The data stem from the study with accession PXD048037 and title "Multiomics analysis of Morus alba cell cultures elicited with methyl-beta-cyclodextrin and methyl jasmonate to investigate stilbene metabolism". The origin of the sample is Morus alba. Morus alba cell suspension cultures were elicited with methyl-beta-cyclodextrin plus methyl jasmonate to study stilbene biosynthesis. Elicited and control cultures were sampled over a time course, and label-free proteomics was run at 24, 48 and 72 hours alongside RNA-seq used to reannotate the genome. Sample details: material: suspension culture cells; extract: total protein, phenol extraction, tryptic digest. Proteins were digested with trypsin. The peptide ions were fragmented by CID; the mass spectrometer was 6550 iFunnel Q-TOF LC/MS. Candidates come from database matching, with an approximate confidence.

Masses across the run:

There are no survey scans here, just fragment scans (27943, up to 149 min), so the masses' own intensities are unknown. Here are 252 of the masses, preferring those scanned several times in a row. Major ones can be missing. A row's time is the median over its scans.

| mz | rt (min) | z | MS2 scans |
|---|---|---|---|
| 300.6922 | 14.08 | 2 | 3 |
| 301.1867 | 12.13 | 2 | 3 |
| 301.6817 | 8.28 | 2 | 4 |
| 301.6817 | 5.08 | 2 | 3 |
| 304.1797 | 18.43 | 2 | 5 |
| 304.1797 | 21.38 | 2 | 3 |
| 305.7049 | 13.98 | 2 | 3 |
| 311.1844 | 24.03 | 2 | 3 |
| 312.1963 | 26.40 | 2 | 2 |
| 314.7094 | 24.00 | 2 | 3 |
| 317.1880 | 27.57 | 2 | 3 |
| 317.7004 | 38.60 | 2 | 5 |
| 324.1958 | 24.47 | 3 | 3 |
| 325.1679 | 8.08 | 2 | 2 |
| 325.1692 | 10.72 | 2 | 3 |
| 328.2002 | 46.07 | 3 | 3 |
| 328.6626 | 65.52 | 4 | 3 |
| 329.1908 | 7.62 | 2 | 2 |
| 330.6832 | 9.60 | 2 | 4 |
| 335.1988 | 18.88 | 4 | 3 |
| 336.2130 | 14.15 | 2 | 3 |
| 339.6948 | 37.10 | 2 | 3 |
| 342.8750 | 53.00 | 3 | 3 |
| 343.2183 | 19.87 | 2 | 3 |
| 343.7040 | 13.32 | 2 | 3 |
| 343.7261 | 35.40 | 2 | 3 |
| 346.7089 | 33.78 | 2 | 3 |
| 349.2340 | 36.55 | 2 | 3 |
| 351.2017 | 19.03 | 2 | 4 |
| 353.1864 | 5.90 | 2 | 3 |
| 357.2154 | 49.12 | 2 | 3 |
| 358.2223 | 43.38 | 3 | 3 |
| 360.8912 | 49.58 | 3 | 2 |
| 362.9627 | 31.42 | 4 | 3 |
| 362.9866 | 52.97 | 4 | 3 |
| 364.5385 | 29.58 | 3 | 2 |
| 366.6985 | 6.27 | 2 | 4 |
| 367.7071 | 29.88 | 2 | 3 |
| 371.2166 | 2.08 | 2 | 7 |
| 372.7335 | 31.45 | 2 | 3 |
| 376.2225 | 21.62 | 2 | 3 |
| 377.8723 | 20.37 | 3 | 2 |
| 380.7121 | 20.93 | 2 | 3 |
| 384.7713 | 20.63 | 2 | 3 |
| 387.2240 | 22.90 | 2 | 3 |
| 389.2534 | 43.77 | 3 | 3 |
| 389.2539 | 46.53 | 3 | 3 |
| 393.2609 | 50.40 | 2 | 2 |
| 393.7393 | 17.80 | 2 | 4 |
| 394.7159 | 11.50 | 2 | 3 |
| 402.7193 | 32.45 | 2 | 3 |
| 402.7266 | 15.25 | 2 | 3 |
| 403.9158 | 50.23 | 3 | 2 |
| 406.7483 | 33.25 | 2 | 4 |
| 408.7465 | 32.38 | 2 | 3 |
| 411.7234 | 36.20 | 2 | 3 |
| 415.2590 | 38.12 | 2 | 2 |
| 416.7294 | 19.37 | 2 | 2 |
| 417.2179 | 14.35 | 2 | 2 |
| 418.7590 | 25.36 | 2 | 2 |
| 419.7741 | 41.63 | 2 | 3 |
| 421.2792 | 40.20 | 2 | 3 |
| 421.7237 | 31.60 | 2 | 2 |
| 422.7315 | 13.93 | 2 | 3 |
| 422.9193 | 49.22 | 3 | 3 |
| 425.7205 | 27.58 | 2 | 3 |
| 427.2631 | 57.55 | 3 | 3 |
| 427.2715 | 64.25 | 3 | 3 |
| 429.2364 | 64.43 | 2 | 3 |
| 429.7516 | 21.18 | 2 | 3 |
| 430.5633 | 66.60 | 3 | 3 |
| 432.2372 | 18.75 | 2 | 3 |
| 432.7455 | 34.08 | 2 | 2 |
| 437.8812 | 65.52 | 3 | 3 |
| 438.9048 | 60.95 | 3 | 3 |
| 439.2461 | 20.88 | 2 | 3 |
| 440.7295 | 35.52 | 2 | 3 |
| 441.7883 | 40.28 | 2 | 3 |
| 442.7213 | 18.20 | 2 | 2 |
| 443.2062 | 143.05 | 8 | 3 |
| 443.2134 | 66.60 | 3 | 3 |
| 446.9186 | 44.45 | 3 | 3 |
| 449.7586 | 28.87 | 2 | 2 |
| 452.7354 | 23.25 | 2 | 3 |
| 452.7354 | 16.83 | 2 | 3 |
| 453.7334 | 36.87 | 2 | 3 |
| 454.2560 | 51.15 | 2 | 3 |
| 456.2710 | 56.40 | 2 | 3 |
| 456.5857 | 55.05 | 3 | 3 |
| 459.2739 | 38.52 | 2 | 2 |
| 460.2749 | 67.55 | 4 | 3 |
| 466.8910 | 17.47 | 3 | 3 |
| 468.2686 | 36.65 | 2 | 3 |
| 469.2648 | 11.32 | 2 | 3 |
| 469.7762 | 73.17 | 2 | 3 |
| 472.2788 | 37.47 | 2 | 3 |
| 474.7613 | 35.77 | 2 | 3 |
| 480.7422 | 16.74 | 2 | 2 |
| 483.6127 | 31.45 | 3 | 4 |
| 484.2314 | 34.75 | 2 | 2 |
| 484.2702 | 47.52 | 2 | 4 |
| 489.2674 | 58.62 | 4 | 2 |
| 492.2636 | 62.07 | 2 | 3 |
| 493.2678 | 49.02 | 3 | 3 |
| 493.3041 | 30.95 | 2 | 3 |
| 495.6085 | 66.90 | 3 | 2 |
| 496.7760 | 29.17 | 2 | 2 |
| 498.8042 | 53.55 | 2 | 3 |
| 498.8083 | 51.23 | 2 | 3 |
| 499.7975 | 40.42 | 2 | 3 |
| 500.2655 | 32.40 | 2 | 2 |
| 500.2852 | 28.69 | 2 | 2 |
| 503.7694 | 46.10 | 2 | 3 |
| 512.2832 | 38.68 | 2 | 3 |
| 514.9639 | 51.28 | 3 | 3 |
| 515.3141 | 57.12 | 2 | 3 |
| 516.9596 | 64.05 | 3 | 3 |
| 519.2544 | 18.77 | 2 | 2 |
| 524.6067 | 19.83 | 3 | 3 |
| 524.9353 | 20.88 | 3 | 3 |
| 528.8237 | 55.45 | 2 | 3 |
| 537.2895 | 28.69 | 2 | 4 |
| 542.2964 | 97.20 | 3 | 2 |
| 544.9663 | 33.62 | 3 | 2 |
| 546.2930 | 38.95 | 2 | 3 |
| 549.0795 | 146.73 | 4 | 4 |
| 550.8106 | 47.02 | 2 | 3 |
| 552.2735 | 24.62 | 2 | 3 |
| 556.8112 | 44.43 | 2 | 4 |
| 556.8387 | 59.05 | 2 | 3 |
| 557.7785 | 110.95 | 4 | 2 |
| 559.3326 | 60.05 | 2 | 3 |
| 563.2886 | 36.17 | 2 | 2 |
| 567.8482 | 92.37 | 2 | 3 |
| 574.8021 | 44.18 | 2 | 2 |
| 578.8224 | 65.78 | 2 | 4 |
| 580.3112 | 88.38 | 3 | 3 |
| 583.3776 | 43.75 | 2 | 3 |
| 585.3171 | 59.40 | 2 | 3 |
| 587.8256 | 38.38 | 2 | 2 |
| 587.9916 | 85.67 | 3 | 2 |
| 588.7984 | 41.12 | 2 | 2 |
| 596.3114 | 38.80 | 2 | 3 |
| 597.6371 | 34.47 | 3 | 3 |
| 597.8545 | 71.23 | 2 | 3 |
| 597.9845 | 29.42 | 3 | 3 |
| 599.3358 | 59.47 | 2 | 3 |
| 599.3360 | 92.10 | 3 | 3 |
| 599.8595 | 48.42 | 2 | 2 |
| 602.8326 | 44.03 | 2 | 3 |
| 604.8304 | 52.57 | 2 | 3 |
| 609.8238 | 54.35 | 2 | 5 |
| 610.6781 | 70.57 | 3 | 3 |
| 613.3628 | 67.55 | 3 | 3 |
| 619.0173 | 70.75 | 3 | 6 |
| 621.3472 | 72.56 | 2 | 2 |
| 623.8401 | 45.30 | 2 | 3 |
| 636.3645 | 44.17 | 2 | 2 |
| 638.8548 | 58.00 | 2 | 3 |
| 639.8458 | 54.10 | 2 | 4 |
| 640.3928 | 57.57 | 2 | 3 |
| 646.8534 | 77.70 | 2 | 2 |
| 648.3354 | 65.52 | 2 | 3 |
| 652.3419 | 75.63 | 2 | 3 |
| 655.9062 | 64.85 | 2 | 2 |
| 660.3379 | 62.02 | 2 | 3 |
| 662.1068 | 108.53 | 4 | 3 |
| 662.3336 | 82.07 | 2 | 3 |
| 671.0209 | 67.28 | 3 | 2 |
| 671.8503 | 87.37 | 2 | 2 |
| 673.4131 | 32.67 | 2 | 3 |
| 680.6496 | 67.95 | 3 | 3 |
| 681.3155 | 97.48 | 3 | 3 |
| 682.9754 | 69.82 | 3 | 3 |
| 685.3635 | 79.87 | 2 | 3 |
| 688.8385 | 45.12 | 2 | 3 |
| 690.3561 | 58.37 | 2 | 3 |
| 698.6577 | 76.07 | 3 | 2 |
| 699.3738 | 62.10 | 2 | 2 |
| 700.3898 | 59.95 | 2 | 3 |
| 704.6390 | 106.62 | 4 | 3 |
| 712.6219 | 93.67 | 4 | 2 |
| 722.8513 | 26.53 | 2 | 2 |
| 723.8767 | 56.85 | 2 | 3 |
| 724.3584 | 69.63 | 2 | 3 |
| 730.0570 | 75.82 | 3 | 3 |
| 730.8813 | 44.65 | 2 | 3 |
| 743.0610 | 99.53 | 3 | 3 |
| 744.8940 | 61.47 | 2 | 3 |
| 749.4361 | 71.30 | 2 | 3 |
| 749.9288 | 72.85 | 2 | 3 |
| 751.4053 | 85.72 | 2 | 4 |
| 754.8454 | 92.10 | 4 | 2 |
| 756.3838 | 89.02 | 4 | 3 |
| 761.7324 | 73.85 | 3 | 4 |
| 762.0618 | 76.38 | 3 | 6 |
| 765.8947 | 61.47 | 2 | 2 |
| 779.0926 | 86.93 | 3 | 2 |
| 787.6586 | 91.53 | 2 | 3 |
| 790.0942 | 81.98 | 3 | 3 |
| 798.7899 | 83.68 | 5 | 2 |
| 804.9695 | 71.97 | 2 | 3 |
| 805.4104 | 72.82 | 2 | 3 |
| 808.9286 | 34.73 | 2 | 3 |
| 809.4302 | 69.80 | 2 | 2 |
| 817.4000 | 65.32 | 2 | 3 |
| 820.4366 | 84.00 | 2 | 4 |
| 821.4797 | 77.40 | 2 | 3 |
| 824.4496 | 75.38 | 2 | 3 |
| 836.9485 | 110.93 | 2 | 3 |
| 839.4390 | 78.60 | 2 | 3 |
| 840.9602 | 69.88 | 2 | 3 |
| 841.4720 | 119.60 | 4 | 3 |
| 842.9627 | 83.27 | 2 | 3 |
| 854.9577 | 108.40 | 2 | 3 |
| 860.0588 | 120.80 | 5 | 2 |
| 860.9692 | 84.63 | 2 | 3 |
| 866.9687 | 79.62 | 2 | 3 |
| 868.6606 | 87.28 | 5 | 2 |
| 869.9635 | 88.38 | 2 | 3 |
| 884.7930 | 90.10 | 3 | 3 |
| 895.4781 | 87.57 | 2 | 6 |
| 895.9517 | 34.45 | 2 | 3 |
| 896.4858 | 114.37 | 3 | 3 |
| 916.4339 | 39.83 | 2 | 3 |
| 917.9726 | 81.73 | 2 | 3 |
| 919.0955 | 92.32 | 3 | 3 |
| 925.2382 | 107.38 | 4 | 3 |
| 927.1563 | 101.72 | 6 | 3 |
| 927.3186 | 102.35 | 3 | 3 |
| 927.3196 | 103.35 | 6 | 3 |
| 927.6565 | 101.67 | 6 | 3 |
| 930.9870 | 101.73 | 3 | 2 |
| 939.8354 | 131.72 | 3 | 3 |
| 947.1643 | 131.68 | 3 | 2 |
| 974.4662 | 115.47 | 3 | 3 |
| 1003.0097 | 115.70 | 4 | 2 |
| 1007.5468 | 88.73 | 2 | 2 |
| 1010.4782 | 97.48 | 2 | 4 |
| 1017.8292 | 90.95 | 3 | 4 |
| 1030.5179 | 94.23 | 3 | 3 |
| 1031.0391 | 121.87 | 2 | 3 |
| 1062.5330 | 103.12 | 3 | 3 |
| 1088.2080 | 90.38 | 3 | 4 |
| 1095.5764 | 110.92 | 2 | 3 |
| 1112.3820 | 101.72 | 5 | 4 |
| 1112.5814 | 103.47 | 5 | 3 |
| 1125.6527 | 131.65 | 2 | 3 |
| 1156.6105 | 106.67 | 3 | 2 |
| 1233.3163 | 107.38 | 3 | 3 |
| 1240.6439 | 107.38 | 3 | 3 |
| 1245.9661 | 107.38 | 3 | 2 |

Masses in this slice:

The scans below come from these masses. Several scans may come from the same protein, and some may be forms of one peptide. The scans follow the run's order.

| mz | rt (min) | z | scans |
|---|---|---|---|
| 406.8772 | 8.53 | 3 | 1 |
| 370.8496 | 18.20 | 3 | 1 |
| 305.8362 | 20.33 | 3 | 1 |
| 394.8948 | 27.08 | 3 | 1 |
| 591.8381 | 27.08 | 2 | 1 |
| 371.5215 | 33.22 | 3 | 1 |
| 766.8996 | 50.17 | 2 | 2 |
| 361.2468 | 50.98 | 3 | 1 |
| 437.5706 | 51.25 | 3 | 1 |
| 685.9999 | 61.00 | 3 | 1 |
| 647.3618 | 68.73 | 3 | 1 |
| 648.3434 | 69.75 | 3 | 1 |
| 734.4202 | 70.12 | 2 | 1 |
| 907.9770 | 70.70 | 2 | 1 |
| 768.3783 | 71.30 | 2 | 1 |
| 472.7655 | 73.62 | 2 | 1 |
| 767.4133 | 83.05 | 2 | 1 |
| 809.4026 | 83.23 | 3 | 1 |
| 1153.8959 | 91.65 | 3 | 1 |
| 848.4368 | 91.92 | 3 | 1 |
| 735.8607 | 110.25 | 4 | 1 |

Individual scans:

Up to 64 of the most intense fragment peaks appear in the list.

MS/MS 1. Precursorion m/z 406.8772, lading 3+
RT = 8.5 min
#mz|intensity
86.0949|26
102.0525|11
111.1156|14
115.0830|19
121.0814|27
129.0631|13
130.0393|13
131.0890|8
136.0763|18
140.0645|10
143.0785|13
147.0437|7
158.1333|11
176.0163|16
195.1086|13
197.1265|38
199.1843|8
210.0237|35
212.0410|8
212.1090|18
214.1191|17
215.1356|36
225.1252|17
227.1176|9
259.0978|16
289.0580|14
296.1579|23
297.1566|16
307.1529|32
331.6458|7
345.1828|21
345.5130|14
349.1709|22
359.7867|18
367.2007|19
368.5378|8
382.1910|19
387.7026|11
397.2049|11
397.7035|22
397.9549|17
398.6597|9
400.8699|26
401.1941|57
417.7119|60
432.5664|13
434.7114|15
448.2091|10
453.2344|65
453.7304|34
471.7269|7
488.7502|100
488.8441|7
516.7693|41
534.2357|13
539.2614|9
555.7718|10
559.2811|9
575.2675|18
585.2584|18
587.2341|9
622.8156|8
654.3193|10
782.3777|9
Matched peaks: 534.2357 y4; 382.1910 y6(2+) +TK; 417.7119 y7(2+) +A; 453.2344 y8(2+) +A; 488.7502 y9(2+) +A; 225.1252 b2-H2O; 296.1579 b3-H2O; 367.2007 b4-H2O; 215.1356 a2; 400.8699 precursor-H2O(3+); 214.1191 int. AAA; 86.0949 imm. L/I
Assignment: EIAAATKEEEK, 90%
Protein: peptidylprolyl isomerase (L484_025337, W9RQL9, Morus notabilis)

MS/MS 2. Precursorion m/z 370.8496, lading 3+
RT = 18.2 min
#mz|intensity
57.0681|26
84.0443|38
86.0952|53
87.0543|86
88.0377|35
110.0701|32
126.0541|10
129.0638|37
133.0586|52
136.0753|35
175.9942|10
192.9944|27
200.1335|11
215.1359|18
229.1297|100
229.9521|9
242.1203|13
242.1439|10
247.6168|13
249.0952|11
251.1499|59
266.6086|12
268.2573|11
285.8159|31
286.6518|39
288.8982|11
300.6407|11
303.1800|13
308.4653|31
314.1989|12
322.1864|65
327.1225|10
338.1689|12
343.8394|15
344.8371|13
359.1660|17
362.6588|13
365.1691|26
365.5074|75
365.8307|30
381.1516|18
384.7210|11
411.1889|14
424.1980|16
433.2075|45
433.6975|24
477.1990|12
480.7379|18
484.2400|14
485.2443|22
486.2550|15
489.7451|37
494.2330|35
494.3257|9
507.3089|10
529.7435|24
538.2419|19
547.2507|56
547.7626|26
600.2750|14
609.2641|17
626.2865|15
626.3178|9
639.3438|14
Matched peaks: 133.0586 y1 +N; 626.2865 y5; 251.1499 b2 +LH; 322.1864 b3 +A; 485.2443 b4 +Y; 600.2750 b5 +D; 300.6407 b5(2+); 433.2075 b7(2+) +QH; 489.7451 b8(2+) +L; 494.2330 y4-NH3; 247.6168 y4-NH3(2+); 609.2641 y5-NH3; 424.1980 b7-H2O(2+); 480.7379 b8-H2O(2+); 365.1691 precursor-NH3(3+); 381.1516 int. DQH; 84.0443 imm. Q-NH3; 86.0952 imm. L/I; 87.0543 imm. N; 88.0377 imm. D; 110.0701 imm. H; 136.0753 imm. Y
Assignment: LHAYDQHLN, 98%
Protein: Sm domain-containing protein (L484_016776, W9S4C7, Morus notabilis)

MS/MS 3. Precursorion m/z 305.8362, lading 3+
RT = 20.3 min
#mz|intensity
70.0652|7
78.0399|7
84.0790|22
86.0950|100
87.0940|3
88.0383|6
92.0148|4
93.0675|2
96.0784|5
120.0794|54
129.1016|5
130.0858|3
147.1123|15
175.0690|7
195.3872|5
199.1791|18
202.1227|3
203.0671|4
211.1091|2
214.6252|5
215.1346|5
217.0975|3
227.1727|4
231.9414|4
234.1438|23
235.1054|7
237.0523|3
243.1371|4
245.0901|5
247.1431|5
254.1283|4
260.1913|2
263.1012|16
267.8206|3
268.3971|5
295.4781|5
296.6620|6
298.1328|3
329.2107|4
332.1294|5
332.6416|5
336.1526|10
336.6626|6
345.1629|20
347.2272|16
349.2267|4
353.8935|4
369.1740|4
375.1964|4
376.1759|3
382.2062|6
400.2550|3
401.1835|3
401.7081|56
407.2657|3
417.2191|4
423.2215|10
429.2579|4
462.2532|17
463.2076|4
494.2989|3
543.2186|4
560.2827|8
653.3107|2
Matched peaks: -
Assignment: unknown

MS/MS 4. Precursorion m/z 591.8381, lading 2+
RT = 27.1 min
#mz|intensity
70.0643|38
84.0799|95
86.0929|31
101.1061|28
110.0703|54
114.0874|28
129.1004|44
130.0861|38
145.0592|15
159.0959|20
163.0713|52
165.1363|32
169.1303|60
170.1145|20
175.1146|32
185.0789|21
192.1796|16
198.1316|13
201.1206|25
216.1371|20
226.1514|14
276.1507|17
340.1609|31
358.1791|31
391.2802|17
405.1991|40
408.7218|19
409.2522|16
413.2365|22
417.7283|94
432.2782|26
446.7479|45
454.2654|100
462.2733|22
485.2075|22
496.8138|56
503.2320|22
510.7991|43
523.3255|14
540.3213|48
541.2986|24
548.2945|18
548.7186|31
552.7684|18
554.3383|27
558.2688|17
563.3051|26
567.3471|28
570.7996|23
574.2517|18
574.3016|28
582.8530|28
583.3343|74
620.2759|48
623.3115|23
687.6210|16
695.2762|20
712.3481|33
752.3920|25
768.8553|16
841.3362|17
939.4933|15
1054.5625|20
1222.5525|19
Matched peaks: 163.0713 y2 +SG; 276.1507 y3 +I; 405.1991 y4 +E; 1054.5625 y10; 226.1514 b2 +KP; 454.2654 b4 +EV; 510.7991 b9(2+); 145.0592 y2-H2O; 939.4933 y9-H2O; 101.1061 a1; 70.0643 imm. P; 84.0799 imm. K-NH3; 86.0929 imm. L/I
Assignment: KPEVKPVEISG, 99%
Protein: Uncharacterized protein (L484_000338, W9T1P1, Morus notabilis)

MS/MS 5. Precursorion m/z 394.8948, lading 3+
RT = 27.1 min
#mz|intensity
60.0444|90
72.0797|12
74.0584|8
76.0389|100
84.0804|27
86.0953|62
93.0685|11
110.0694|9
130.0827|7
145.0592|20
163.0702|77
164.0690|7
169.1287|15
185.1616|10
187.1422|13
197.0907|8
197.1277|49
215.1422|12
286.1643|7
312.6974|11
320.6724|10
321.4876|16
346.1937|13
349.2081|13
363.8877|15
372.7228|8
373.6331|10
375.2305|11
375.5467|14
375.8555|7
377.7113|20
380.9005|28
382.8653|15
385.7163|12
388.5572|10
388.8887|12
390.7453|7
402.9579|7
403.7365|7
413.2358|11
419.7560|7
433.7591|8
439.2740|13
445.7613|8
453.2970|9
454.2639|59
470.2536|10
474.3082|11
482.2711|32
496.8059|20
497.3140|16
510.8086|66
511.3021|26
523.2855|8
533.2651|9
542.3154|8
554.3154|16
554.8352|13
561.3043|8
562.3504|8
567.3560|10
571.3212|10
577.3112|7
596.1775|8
The same neutral mass as scan 4, in a different charge state and at about the same time. Recurring here: that scan's b4, b9(2+) and y2.
Matched peaks: 76.0389 y1 +G; 163.0702 y2 +S; 454.2639 b4; 510.8086 b9(2+); 554.3154 b10(2+) +S; 145.0592 y2-H2O; 470.2536 y9-H2O(2+); 388.8887 precursor-H2O(3+); 60.0444 imm. S; 72.0797 imm. V; 84.0804 imm. K-NH3; 86.0953 imm. L/I
Assignment: KPEVKPVEISG, 85%
Protein: Uncharacterized protein (L484_000338, W9T1P1, Morus notabilis)

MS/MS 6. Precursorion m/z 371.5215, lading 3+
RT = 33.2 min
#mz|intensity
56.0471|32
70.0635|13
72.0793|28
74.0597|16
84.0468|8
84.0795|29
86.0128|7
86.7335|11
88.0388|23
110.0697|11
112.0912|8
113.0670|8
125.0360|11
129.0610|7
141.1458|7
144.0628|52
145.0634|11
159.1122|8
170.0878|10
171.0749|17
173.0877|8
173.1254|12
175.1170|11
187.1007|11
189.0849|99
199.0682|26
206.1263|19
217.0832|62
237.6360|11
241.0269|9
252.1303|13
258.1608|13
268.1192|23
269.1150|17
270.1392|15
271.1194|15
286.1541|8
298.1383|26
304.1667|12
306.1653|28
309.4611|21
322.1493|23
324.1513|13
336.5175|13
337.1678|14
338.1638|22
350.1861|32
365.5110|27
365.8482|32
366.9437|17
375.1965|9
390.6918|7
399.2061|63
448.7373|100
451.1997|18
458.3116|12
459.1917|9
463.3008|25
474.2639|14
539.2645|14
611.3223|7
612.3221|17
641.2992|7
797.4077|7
Matched peaks: 175.1170 y1 +R; 375.1965 y3 +AE; 474.2639 y4 +V; 237.6360 y4(2+); 611.3223 y5 +H; 306.1653 y5(2+); 797.4077 y6 +W; 399.2061 y6(2+); 448.7373 y7(2+) +V; 217.0832 b2 +DT; 286.1541 y2-H2O; 390.6918 y6-NH3(2+); 199.0682 b2-H2O; 298.1383 b3-H2O; 88.0388 a1; 189.0849 a2; 365.5110 precursor-H2O(3+); 365.8482 precursor-NH3(3+); 72.0793 imm. V; 74.0597 imm. T; 110.0697 imm. H
Assignment: DTVWHVAER, 99%
Protein: SHSP domain-containing protein (L484_005024, W9RRW7, Morus notabilis)

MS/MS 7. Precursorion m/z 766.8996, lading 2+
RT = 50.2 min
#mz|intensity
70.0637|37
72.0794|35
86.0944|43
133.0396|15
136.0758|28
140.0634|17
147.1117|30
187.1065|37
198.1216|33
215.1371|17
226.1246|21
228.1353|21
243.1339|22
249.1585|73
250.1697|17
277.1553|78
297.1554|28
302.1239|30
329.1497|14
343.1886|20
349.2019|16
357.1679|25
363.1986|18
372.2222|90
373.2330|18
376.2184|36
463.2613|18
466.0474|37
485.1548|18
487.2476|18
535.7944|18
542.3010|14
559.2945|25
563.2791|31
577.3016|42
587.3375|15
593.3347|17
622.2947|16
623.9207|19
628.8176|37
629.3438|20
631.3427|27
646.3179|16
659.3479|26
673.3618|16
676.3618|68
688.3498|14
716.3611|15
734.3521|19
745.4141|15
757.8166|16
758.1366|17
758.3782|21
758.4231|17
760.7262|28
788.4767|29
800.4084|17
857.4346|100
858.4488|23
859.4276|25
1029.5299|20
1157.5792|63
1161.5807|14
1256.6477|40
Matched peaks: 147.1117 y1 +K; 372.2222 y3 +PQ; 487.2476 y4 +D; 800.4084 y7 +AEL; 857.4346 y8 +G; 1157.5792 y11 +SNV; 1256.6477 y12 +V; 628.8176 y12(2+); 277.1553 b2 +IY; 376.2184 b3 +V; 463.2613 b4 +S; 577.3016 b5 +N; 676.3618 b6 +V; 1161.5807 b11; 559.2945 b5-H2O; 659.3479 b6-NH3; 716.3611 b7-NH3; 1029.5299 b10-NH3; 249.1585 a2; 758.3782 precursor-NH3(2+); 187.1065 int. VS; 215.1371 int. EL-CO; 228.1353 int. VGA; 243.1339 int. EL; 70.0637 imm. P; 72.0794 imm. V; 86.0944 imm. L/I; 136.0758 imm. Y
Assignment: IYVSNVGAELDPQK, 99%
Protein: Uncharacterized RNA-binding protein (L484_008334, W9S003, Morus notabilis)

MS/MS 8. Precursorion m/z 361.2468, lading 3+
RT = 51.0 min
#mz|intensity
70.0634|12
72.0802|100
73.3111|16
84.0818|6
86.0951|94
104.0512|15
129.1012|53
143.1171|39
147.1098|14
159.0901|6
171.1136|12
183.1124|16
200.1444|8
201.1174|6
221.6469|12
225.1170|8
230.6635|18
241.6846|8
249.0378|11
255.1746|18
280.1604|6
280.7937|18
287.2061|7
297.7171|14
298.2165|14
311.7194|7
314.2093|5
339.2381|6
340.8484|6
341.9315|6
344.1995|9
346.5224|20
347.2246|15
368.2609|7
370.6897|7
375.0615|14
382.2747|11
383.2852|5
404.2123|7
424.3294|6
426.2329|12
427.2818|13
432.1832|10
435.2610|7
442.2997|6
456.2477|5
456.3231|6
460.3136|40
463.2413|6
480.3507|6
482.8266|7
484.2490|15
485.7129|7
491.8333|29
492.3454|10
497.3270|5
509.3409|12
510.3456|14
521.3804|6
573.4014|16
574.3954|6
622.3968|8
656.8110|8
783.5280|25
Matched peaks: 347.2246 y3 +SIK; 460.3136 y4 +L; 230.6635 y4(2+); 573.4014 y5 +L; 287.2061 y5(2+); 783.5280 y7 +PI; 456.3231 y8(2+) +K; 491.8333 y9(2+) +A; 171.1136 b2 +VA; 509.3409 b5 +KPI; 255.1746 b5(2+); 311.7194 b6(2+) +L; 368.2609 b7(2+) +L; 129.1012 y1-H2O; 442.2997 y4-H2O; 482.8266 y9-H2O(2+); 143.1171 a2; 314.2093 int. LLS; 339.2381 int. KPI; 70.0634 imm. P; 72.0802 imm. V; 84.0818 imm. K-NH3; 86.0951 imm. L/I
Assignment: VAKPILLSIK, 90%
Protein: RAN GTPase-activating protein 1 (L484_025069, W9QKM4, Morus notabilis)

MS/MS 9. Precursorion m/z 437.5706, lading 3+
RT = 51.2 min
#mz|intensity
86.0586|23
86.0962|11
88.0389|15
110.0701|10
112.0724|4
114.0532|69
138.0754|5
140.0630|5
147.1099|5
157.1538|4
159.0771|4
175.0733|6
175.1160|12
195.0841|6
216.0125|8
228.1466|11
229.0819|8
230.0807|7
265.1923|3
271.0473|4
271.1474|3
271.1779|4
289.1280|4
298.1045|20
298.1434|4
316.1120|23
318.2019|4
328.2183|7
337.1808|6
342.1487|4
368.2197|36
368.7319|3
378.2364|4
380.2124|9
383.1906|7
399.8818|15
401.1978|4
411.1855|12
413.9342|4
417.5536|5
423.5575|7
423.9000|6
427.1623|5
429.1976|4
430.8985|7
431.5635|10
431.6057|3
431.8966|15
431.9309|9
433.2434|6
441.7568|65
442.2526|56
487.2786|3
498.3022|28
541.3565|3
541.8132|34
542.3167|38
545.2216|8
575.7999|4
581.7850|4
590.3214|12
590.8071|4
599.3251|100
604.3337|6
Matched peaks: 175.1160 y1 +R; 541.3565 y4 +PLR; 271.1779 y4(2+); 368.2197 y6(2+) +GH; 441.7568 y7(2+) +F; 498.3022 y8(2+) +I; 541.8132 y9(2+) +S; 599.3251 y10(2+) +D; 114.0532 b1 +[+42.0106]-A; 229.0819 b2 +D; 316.1120 b3 +S; 429.1976 b4 +I; 433.2434 y7-NH3(2+); 590.3214 y10-H2O(2+); 590.8071 y10-NH3(2+); 298.1045 b3-H2O; 411.1855 b4-H2O; 86.0586 a1; 431.5635 precursor-H2O(3+); 431.8966 precursor-NH3(3+); 86.0962 imm. L/I; 88.0389 imm. D; 110.0701 imm. H; 542.3167 y9(2+) 13C
Assignment: [+42.0106]-ADSIFGHPLRR, 99%
Protein: SHSP domain-containing protein (L484_005024, W9RRW7, Morus notabilis)

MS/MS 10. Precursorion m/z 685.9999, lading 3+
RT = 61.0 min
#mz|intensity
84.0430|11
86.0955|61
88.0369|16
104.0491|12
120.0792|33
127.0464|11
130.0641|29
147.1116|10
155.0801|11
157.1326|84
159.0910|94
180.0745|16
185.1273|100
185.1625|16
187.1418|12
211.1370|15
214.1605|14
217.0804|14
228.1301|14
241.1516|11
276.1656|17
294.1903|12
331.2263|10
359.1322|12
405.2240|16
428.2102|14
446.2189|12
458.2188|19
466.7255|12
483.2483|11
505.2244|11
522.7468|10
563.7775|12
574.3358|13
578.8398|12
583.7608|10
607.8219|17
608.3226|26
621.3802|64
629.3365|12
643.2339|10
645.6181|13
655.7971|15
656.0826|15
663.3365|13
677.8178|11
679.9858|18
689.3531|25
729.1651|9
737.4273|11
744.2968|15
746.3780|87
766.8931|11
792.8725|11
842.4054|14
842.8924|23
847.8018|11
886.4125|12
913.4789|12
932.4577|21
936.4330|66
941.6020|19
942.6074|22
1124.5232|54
Matched peaks: 276.1656 y2 +TR; 574.3358 y5 +GLQ; 689.3531 y6 +D; 746.3780 y7 +G; 932.4577 y8 +W; 466.7255 y8(2+); 842.4054 y14(2+); 936.4330 y16(2+) +TS; 185.1273 b2 +AI; 1124.5232 b10; 655.7971 b11(2+) +W; 458.2188 y8-NH3(2+); 157.1326 a2; 679.9858 precursor-H2O(3+); 217.0804 int. TD; 359.1322 int. WGD; 84.0430 imm. E-H2O; 86.0955 imm. L/I; 120.0792 imm. F; 159.0910 imm. W
Assignment: AITSTDKFEMWGDGLQTR, 90%
Protein: Mediator of RNA polymerase II transcription subunit 14 (L484_024576, W9RI64, Morus notabilis)

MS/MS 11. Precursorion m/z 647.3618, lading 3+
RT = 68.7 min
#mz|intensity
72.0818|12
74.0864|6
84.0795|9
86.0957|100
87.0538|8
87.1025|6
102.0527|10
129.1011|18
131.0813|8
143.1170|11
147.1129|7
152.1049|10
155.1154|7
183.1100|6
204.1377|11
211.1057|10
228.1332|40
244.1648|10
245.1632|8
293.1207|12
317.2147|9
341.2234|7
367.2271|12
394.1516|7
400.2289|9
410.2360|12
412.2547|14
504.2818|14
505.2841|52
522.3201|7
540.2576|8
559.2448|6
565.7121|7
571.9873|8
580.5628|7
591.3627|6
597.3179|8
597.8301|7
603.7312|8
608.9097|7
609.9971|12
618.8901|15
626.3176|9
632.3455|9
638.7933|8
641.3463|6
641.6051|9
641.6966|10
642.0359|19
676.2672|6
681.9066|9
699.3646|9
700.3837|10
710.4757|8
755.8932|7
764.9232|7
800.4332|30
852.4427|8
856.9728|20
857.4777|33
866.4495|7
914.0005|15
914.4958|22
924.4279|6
Matched peaks: 147.1129 y1 +K; 204.1377 y2 +G; 317.2147 y3 +I; 700.3837 y13(2+); 764.9232 y14(2+) +E; 800.4332 y15(2+) +A; 856.9728 y16(2+) +L; 914.0005 y17(2+) +N; 228.1332 b2 +LN; 341.2234 b3 +L; 412.2547 b4 +A; 755.8932 b14(2+); 129.1011 y1-H2O; 211.1057 b2-NH3; 504.2818 b9-H2O(2+); 626.3176 b11-H2O(2+); 641.3463 precursor-H2O(3+); 641.6966 precursor-NH3(3+); 84.0795 imm. K-NH3; 86.0957 imm. L/I; 87.0538 imm. N; 642.0359 precursor-NH3(3+) 13C; 857.4777 y16(2+) 13C; 914.4958 y17(2+) 13C
Assignment: LNLAENELKDEGAILIGK, 99%
Protein: RAN GTPase-activating protein 1 (L484_025069, W9QKM4, Morus notabilis)

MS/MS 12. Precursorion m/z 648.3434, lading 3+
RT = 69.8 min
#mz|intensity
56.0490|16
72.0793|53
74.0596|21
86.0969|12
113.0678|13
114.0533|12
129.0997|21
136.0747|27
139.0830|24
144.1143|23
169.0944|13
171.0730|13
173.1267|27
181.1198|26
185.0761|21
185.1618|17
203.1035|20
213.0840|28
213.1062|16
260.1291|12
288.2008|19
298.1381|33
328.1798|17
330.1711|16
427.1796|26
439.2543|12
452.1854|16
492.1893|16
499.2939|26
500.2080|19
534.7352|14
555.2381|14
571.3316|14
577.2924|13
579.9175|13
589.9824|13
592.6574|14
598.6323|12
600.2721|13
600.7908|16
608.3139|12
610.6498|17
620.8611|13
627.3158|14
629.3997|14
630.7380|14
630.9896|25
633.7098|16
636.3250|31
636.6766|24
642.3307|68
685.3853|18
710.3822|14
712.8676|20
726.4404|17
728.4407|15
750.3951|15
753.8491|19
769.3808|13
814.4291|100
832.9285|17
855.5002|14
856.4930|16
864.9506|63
Matched peaks: 288.2008 y2 +IR; 629.3997 y5 +LDL; 726.4404 y6 +P; 855.5002 y7 +E; 620.8611 y11(2+); 685.3853 y12(2+) +E; 814.4291 y14(2+) +EE; 864.9506 y15(2+) +T; 610.6498 y16(3+) +T; 114.0533 b1 +[+42.0106]-A; 499.2939 y4-NH3; 298.1381 b3-H2O; 427.1796 b4-H2O; 600.2721 b11-H2O(2+); 642.3307 precursor-H2O(3+); 439.2543 int. PLDL; 72.0793 imm. V; 74.0596 imm. T; 86.0969 imm. L/I
Assignment: [+42.0106]-ATTEEESAVKEPLDLIR, 90%
Protein: Sm domain-containing protein (L484_016776, W9S4C7, Morus notabilis)

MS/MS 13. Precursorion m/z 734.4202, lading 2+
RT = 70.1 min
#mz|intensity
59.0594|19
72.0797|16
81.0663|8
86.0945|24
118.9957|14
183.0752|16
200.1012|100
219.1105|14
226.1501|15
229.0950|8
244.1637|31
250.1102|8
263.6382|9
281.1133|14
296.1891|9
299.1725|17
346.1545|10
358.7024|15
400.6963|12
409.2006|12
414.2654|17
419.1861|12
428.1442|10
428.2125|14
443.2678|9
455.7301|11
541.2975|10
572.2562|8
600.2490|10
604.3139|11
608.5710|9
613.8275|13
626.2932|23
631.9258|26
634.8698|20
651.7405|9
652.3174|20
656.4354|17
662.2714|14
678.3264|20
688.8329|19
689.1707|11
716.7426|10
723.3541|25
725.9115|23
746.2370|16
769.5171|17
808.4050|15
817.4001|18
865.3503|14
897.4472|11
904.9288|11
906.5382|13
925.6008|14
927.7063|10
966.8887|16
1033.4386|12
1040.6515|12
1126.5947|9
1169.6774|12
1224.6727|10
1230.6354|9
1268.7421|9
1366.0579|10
Matched peaks: 244.1637 y2 +PK; 656.4354 y6; 769.5171 y7 +L; 925.6008 y9 +GV; 1040.6515 y10 +N[+0.9840]; 1169.6774 y11 +E; 1268.7421 y12 +V; 634.8698 y12(2+); 200.1012 b2 +AQ; 299.1725 b3 +V; 428.2125 b4 +E; 1224.6727 b12; 183.0752 b2-NH3; 725.9115 precursor-NH3(2+); 72.0797 imm. V; 86.0945 imm. L/I
Assignment: AQVEN[+0.9840]GVLTIVVPK, 90%
Protein: SHSP domain-containing protein (L484_005024, W9RRW7, Morus notabilis)

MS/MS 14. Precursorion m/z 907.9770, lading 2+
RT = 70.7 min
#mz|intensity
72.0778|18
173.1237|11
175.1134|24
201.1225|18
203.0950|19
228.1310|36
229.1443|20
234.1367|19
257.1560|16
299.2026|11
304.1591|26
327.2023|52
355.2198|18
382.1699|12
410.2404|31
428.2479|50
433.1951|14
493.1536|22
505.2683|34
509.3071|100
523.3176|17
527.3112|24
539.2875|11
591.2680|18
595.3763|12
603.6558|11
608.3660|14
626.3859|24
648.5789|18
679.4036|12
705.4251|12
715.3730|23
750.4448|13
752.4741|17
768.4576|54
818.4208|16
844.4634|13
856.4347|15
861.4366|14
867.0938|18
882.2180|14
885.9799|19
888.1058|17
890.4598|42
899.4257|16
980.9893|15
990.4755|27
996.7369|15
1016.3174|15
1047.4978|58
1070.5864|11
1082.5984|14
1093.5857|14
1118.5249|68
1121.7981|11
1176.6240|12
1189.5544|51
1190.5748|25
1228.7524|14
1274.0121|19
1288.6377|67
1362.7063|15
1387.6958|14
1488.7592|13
Matched peaks: 304.1591 y2 +ER; 861.4366 y7; 990.4755 y8 +E; 1047.4978 y9 +G; 1118.5249 y10 +A; 1189.5544 y11 +A; 1288.6377 y12 +V; 1387.6958 y13 +V; 1488.7592 y14 +T; 228.1310 b2 +NL; 327.2023 b3 +V; 428.2479 b4 +T; 527.3112 b5 +V; 626.3859 b6 +V; 768.4576 b8 +AA; 410.2404 b4-H2O; 509.3071 b5-H2O; 608.3660 b6-H2O; 679.4036 b7-H2O; 750.4448 b8-H2O; 299.2026 a3; 201.1225 int. VT
Assignment: NLVTVVAAGEDLTVEER, 99%
Protein: 14-3-3-like protein F (L484_017168, W9QVN7, Morus notabilis)

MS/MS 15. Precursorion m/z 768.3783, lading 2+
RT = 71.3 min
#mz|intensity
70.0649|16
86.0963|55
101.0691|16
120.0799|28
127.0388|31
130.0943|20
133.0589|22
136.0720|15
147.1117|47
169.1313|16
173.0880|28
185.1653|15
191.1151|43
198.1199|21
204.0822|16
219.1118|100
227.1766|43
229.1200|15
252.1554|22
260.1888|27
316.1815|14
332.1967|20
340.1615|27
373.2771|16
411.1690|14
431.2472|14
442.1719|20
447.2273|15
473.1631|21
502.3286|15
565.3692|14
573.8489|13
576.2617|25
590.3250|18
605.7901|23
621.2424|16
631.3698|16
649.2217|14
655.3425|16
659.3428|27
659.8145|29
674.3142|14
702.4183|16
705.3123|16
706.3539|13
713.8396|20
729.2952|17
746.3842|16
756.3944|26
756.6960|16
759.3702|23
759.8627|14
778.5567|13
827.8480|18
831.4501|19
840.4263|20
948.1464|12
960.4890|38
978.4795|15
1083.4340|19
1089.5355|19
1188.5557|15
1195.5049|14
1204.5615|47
Matched peaks: 147.1117 y1 +K; 373.2771 y3 +LL; 502.3286 y4 +E; 631.3698 y5 +E; 831.4501 y7 +EA; 960.4890 y8 +E; 1089.5355 y9 +E; 1204.5615 y10 +D; 219.1118 b2 +AF; 332.1967 b3 +I; 447.2273 b4 +D; 576.2617 b5 +E; 705.3123 b6 +E; 191.1151 a2; 759.3702 precursor-H2O(2+); 759.8627 precursor-NH3(2+); 86.0963 imm. L/I; 120.0799 imm. F
Assignment: AFIDEEEAEELLK, 99%
Protein: RAN GTPase-activating protein 1 (L484_025069, W9QKM4, Morus notabilis)

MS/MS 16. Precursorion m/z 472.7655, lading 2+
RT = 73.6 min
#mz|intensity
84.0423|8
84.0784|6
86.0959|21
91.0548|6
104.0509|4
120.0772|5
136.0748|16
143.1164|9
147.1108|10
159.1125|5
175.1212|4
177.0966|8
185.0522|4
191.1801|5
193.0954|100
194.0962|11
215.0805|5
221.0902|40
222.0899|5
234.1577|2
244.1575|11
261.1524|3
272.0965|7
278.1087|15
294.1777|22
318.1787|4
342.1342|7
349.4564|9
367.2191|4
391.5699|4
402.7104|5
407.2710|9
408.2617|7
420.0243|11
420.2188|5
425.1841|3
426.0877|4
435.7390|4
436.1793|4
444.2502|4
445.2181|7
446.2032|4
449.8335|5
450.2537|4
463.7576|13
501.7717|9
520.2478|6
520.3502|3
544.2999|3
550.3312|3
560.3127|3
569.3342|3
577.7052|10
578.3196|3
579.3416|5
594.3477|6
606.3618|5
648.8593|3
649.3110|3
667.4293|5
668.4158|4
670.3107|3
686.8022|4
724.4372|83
Matched peaks: 147.1108 y1 +K; 294.1777 y2 +F; 407.2710 y3 +L; 520.3502 y4 +I; 667.4293 y5 +F; 724.4372 y6 +G; 444.2502 y7(2+) +Y; 221.0902 b2 +GY; 278.1087 b3 +G; 425.1841 b4 +F; 435.7390 y7-NH3(2+); 520.2478 b5-H2O; 193.0954 a2; 463.7576 precursor-H2O(2+); 318.1787 int. GFI; 86.0959 imm. L/I; 120.0772 imm. F; 136.0748 imm. Y
Assignment: GYGFILFK, 99%
Protein: Uncharacterized RNA-binding protein (L484_008334, W9S003, Morus notabilis)

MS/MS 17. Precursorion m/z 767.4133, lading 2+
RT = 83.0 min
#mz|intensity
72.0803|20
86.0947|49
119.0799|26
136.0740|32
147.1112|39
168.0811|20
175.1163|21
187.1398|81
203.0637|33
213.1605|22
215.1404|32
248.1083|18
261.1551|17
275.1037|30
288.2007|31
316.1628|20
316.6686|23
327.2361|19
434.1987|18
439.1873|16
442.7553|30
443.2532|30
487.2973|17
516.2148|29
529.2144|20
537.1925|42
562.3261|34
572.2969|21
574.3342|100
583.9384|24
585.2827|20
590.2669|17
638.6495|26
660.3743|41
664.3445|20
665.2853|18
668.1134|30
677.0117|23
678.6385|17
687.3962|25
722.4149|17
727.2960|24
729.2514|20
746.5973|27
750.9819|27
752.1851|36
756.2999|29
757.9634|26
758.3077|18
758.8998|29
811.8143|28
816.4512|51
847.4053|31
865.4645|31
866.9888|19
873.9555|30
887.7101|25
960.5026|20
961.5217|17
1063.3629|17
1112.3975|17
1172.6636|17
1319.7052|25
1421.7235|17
Matched peaks: 175.1163 y1 +R; 288.2007 y2 +I; 487.2973 y4 +AQ; 574.3342 y5 +S; 816.4512 y7 +EI; 1319.7052 y11; 215.1404 b2 +TL; 847.4053 b7; 960.5026 b8 +I; 572.2969 b5-H2O; 758.8998 precursor-NH3(2+); 86.0947 imm. L/I
Assignment: TLFDLQEISAQIR, 90%
Protein: 4-hydroxy-3-methylbut-2-en-1-yl diphosphate synthase (ferredoxin), chloroplastic (HDS, A0A1D8KVW1, Morus alba)

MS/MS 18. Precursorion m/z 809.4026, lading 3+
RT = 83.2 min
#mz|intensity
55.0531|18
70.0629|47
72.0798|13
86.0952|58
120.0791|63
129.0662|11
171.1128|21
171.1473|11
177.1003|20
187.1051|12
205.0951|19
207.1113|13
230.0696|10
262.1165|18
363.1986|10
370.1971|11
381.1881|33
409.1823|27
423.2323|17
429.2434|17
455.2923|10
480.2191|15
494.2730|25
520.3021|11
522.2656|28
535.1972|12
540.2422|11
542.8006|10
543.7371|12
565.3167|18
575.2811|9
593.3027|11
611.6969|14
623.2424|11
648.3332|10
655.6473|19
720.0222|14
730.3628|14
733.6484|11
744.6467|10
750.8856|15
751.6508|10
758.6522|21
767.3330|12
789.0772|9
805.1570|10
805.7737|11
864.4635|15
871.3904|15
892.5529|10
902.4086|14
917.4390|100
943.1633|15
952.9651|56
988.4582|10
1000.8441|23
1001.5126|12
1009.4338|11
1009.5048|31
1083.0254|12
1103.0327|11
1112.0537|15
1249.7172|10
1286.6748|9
Matched peaks: 494.2730 y8(2+); 917.4390 y16(2+); 952.9651 y17(2+) +A; 1009.5048 y18(2+) +I; 1083.0254 y19(2+) +F; 205.0951 b2 +GF; 262.1165 b3 +G; 409.1823 b4 +F; 522.2656 b5 +I; 593.3027 b6 +A; 1103.0327 y20-NH3(2+); 177.1003 a2; 381.1881 a4; 429.2434 int. FIAP; 70.0629 imm. P; 72.0798 imm. V; 86.0952 imm. L/I; 120.0791 imm. F
Assignment: GFGFIAPYDGGEDLFVHQTSIR, 90%
Protein: Glycine-rich protein 2b (L484_020155, W9QN36, Morus notabilis)

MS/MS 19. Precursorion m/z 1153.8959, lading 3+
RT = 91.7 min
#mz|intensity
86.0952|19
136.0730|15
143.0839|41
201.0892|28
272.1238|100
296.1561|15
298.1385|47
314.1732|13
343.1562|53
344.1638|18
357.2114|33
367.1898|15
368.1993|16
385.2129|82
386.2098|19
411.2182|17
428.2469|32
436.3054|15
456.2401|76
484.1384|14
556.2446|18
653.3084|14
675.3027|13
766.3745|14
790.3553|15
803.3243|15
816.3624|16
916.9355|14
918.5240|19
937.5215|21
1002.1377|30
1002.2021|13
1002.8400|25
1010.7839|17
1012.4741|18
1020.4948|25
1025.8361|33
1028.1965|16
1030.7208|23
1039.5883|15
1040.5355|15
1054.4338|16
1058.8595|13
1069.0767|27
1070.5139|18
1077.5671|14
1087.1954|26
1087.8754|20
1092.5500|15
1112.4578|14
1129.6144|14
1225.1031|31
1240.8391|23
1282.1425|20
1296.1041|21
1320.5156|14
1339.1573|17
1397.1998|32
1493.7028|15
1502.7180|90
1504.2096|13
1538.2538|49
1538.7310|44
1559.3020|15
Matched peaks: 1070.5139 y19(2+); 1225.1031 y22(2+) +PLV; 1339.1573 y24(2+) +DL; 1502.7180 y27(2+) +PTE; 1538.2538 y28(2+) +A; 201.0892 b2 +AE; 272.1238 b3 +A; 385.2129 b4 +I; 456.2401 b5 +A; 1493.7028 y27-H2O(2+); 314.1732 int. EAI; 86.0952 imm. L/I; 136.0730 imm. Y
Assignment: AEAIAPTEDLPLVDVHYEGTLAETGDIFDTTR, 60%
Protein: peptidylprolyl isomerase (L484_025337, W9RQL9, Morus notabilis), if the peptide is right

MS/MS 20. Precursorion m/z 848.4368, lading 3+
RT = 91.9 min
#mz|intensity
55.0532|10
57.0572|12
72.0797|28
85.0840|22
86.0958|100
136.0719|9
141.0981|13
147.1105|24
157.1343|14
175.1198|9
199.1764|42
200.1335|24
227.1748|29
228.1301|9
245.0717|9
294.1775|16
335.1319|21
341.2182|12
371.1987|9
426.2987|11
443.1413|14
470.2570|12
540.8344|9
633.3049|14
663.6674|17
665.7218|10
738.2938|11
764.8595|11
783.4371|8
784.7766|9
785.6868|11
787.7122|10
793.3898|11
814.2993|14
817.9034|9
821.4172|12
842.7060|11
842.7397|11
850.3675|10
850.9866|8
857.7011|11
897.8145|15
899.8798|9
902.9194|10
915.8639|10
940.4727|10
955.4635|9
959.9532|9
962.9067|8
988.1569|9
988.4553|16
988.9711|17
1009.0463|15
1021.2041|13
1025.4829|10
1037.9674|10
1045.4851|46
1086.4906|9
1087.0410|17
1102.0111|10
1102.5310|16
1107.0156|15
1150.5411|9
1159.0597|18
Matched peaks: 147.1105 y1 +K; 294.1775 y2 +F; 783.4371 y6; 764.8595 y13(2+); 821.4172 y14(2+) +I; 902.9194 y15(2+) +Y; 959.9532 y16(2+) +N; 988.4553 y17(2+) +G; 1045.4851 y18(2+) +N; 1102.0111 y19(2+) +I; 1159.0597 y20(2+) +N; 227.1748 b2 +LL; 341.2182 b3 +N; 1150.5411 y20-NH3(2+); 842.7397 precursor-NH3(3+); 335.1319 int. GNY; 72.0797 imm. V; 86.0958 imm. L/I
Assignment: LLNINGNYISDEGIDEVKDFFK, 90%
Protein: RAN GTPase-activating protein 1 (L484_025069, W9QKM4, Morus notabilis)

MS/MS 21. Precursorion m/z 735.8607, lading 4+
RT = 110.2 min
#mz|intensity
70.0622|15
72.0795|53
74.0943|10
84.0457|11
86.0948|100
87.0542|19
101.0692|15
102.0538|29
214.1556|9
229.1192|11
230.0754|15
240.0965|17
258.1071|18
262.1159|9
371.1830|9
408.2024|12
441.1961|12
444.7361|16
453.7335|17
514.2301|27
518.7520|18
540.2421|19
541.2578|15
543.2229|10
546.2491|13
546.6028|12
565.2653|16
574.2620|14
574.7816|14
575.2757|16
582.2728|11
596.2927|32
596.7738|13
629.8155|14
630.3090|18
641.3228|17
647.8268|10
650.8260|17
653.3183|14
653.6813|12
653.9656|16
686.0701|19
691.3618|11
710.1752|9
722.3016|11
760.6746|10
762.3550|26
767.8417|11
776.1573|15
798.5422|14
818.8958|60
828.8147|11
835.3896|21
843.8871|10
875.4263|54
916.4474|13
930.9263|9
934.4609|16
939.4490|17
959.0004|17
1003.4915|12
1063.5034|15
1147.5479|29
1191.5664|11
Matched peaks: 514.2301 y4; 1147.5479 y9; 647.8268 y10(2+) +F; 762.3550 y12(2+) +DN; 818.8958 y13(2+) +L; 875.4263 y14(2+) +L; 939.4490 y15(2+) +Q; 835.3896 b8; 934.4609 b9 +V; 1063.5034 b10 +E; 1191.5664 b11 +Q; 596.2927 b11(2+); 565.2653 y9-H2O(2+); 916.4474 b9-H2O; 229.1192 int. LD; 230.0754 int. DN; 240.0965 int. EQ-H2O; 258.1071 int. EQ; 262.1159 int. NF; 441.1961 int. PLDD; 70.0622 imm. P; 72.0795 imm. V; 84.0457 imm. E-H2O; 86.0948 imm. L/I; 87.0542 imm. N; 101.0692 imm. Q; 102.0538 imm. E
Assignment: LGHPLDDSVEQLLDNFPEFFISHDR, 90%
Protein: Uncharacterized protein (L484_013828, W9SAX9, Morus notabilis)

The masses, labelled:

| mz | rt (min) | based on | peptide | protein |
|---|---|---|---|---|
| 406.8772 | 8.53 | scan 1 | EIAAATKEEEK | peptidylprolyl isomerase (W9RQL9) |
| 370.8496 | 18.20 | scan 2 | LHAYDQHLN | Sm domain-containing protein (W9S4C7) |
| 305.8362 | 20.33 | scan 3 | unlabelled | - |
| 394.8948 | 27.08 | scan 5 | KPEVKPVEISG | Uncharacterized protein (W9T1P1) |
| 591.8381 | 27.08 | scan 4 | KPEVKPVEISG | Uncharacterized protein (W9T1P1) |
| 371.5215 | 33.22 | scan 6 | DTVWHVAER | SHSP domain-containing protein (W9RRW7) |
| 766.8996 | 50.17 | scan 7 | IYVSNVGAELDPQK | Uncharacterized RNA-binding protein (W9S003) |
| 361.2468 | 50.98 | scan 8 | VAKPILLSIK | RAN GTPase-activating protein 1 (W9QKM4) |
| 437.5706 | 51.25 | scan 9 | [+42.0106]-ADSIFGHPLRR | SHSP domain-containing protein (W9RRW7) |
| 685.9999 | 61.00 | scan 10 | AITSTDKFEMWGDGLQTR | Mediator of RNA polymerase II transcription subunit 14 (W9RI64) |
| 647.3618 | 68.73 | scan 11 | LNLAENELKDEGAILIGK | RAN GTPase-activating protein 1 (W9QKM4) |
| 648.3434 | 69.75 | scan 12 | [+42.0106]-ATTEEESAVKEPLDLIR | Sm domain-containing protein (W9S4C7) |
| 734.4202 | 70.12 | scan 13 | AQVEN[+0.9840]GVLTIVVPK | SHSP domain-containing protein (W9RRW7) |
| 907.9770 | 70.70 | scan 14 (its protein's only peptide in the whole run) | NLVTVVAAGEDLTVEER | 14-3-3-like protein F (W9QVN7) (rests on one peptide) |
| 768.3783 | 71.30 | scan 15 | AFIDEEEAEELLK | RAN GTPase-activating protein 1 (W9QKM4) |
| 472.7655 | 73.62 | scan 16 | GYGFILFK | Uncharacterized RNA-binding protein (W9S003) |
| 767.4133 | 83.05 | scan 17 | TLFDLQEISAQIR | HDS |
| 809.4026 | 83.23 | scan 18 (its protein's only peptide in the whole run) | GFGFIAPYDGGEDLFVHQTSIR | Glycine-rich protein 2b (W9QN36) (rests on one peptide) |
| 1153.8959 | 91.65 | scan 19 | AEAIAPTEDLPLVDVHYEGTLAETGDIFDTTR (uncertain) | peptidylprolyl isomerase (W9RQL9), if the peptide is right |
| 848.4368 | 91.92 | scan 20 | LLNINGNYISDEGIDEVKDFFK | RAN GTPase-activating protein 1 (W9QKM4) |
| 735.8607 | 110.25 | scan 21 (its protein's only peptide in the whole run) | LGHPLDDSVEQLLDNFPEFFISHDR | Uncharacterized protein (W9SAX9) (rests on one peptide) |

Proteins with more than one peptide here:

- Scans 2 and 12: 2 peptides of Sm domain-containing protein (L484_016776, W9S4C7, Morus notabilis). These scans cover residues 2-18 and 39-47 of its 98 residues.
- Scans 6, 9 and 13: 3 peptides of SHSP domain-containing protein (L484_005024, W9RRW7, Morus notabilis). These scans cover residues 2-12, 78-86 and 110-123 of its 141 residues.
- Scans 7 and 16: 2 peptides of Uncharacterized RNA-binding protein (L484_008334, W9S003, Morus notabilis). These scans cover residues 198-205 and 256-269 of its 483 residues.
- Scans 8, 11, 15 and 20: 4 peptides of RAN GTPase-activating protein 1 (L484_025069, W9QKM4, Morus notabilis). These scans cover residues 607-619, 645-654, 890-907 and 946-967 of its 1011 residues.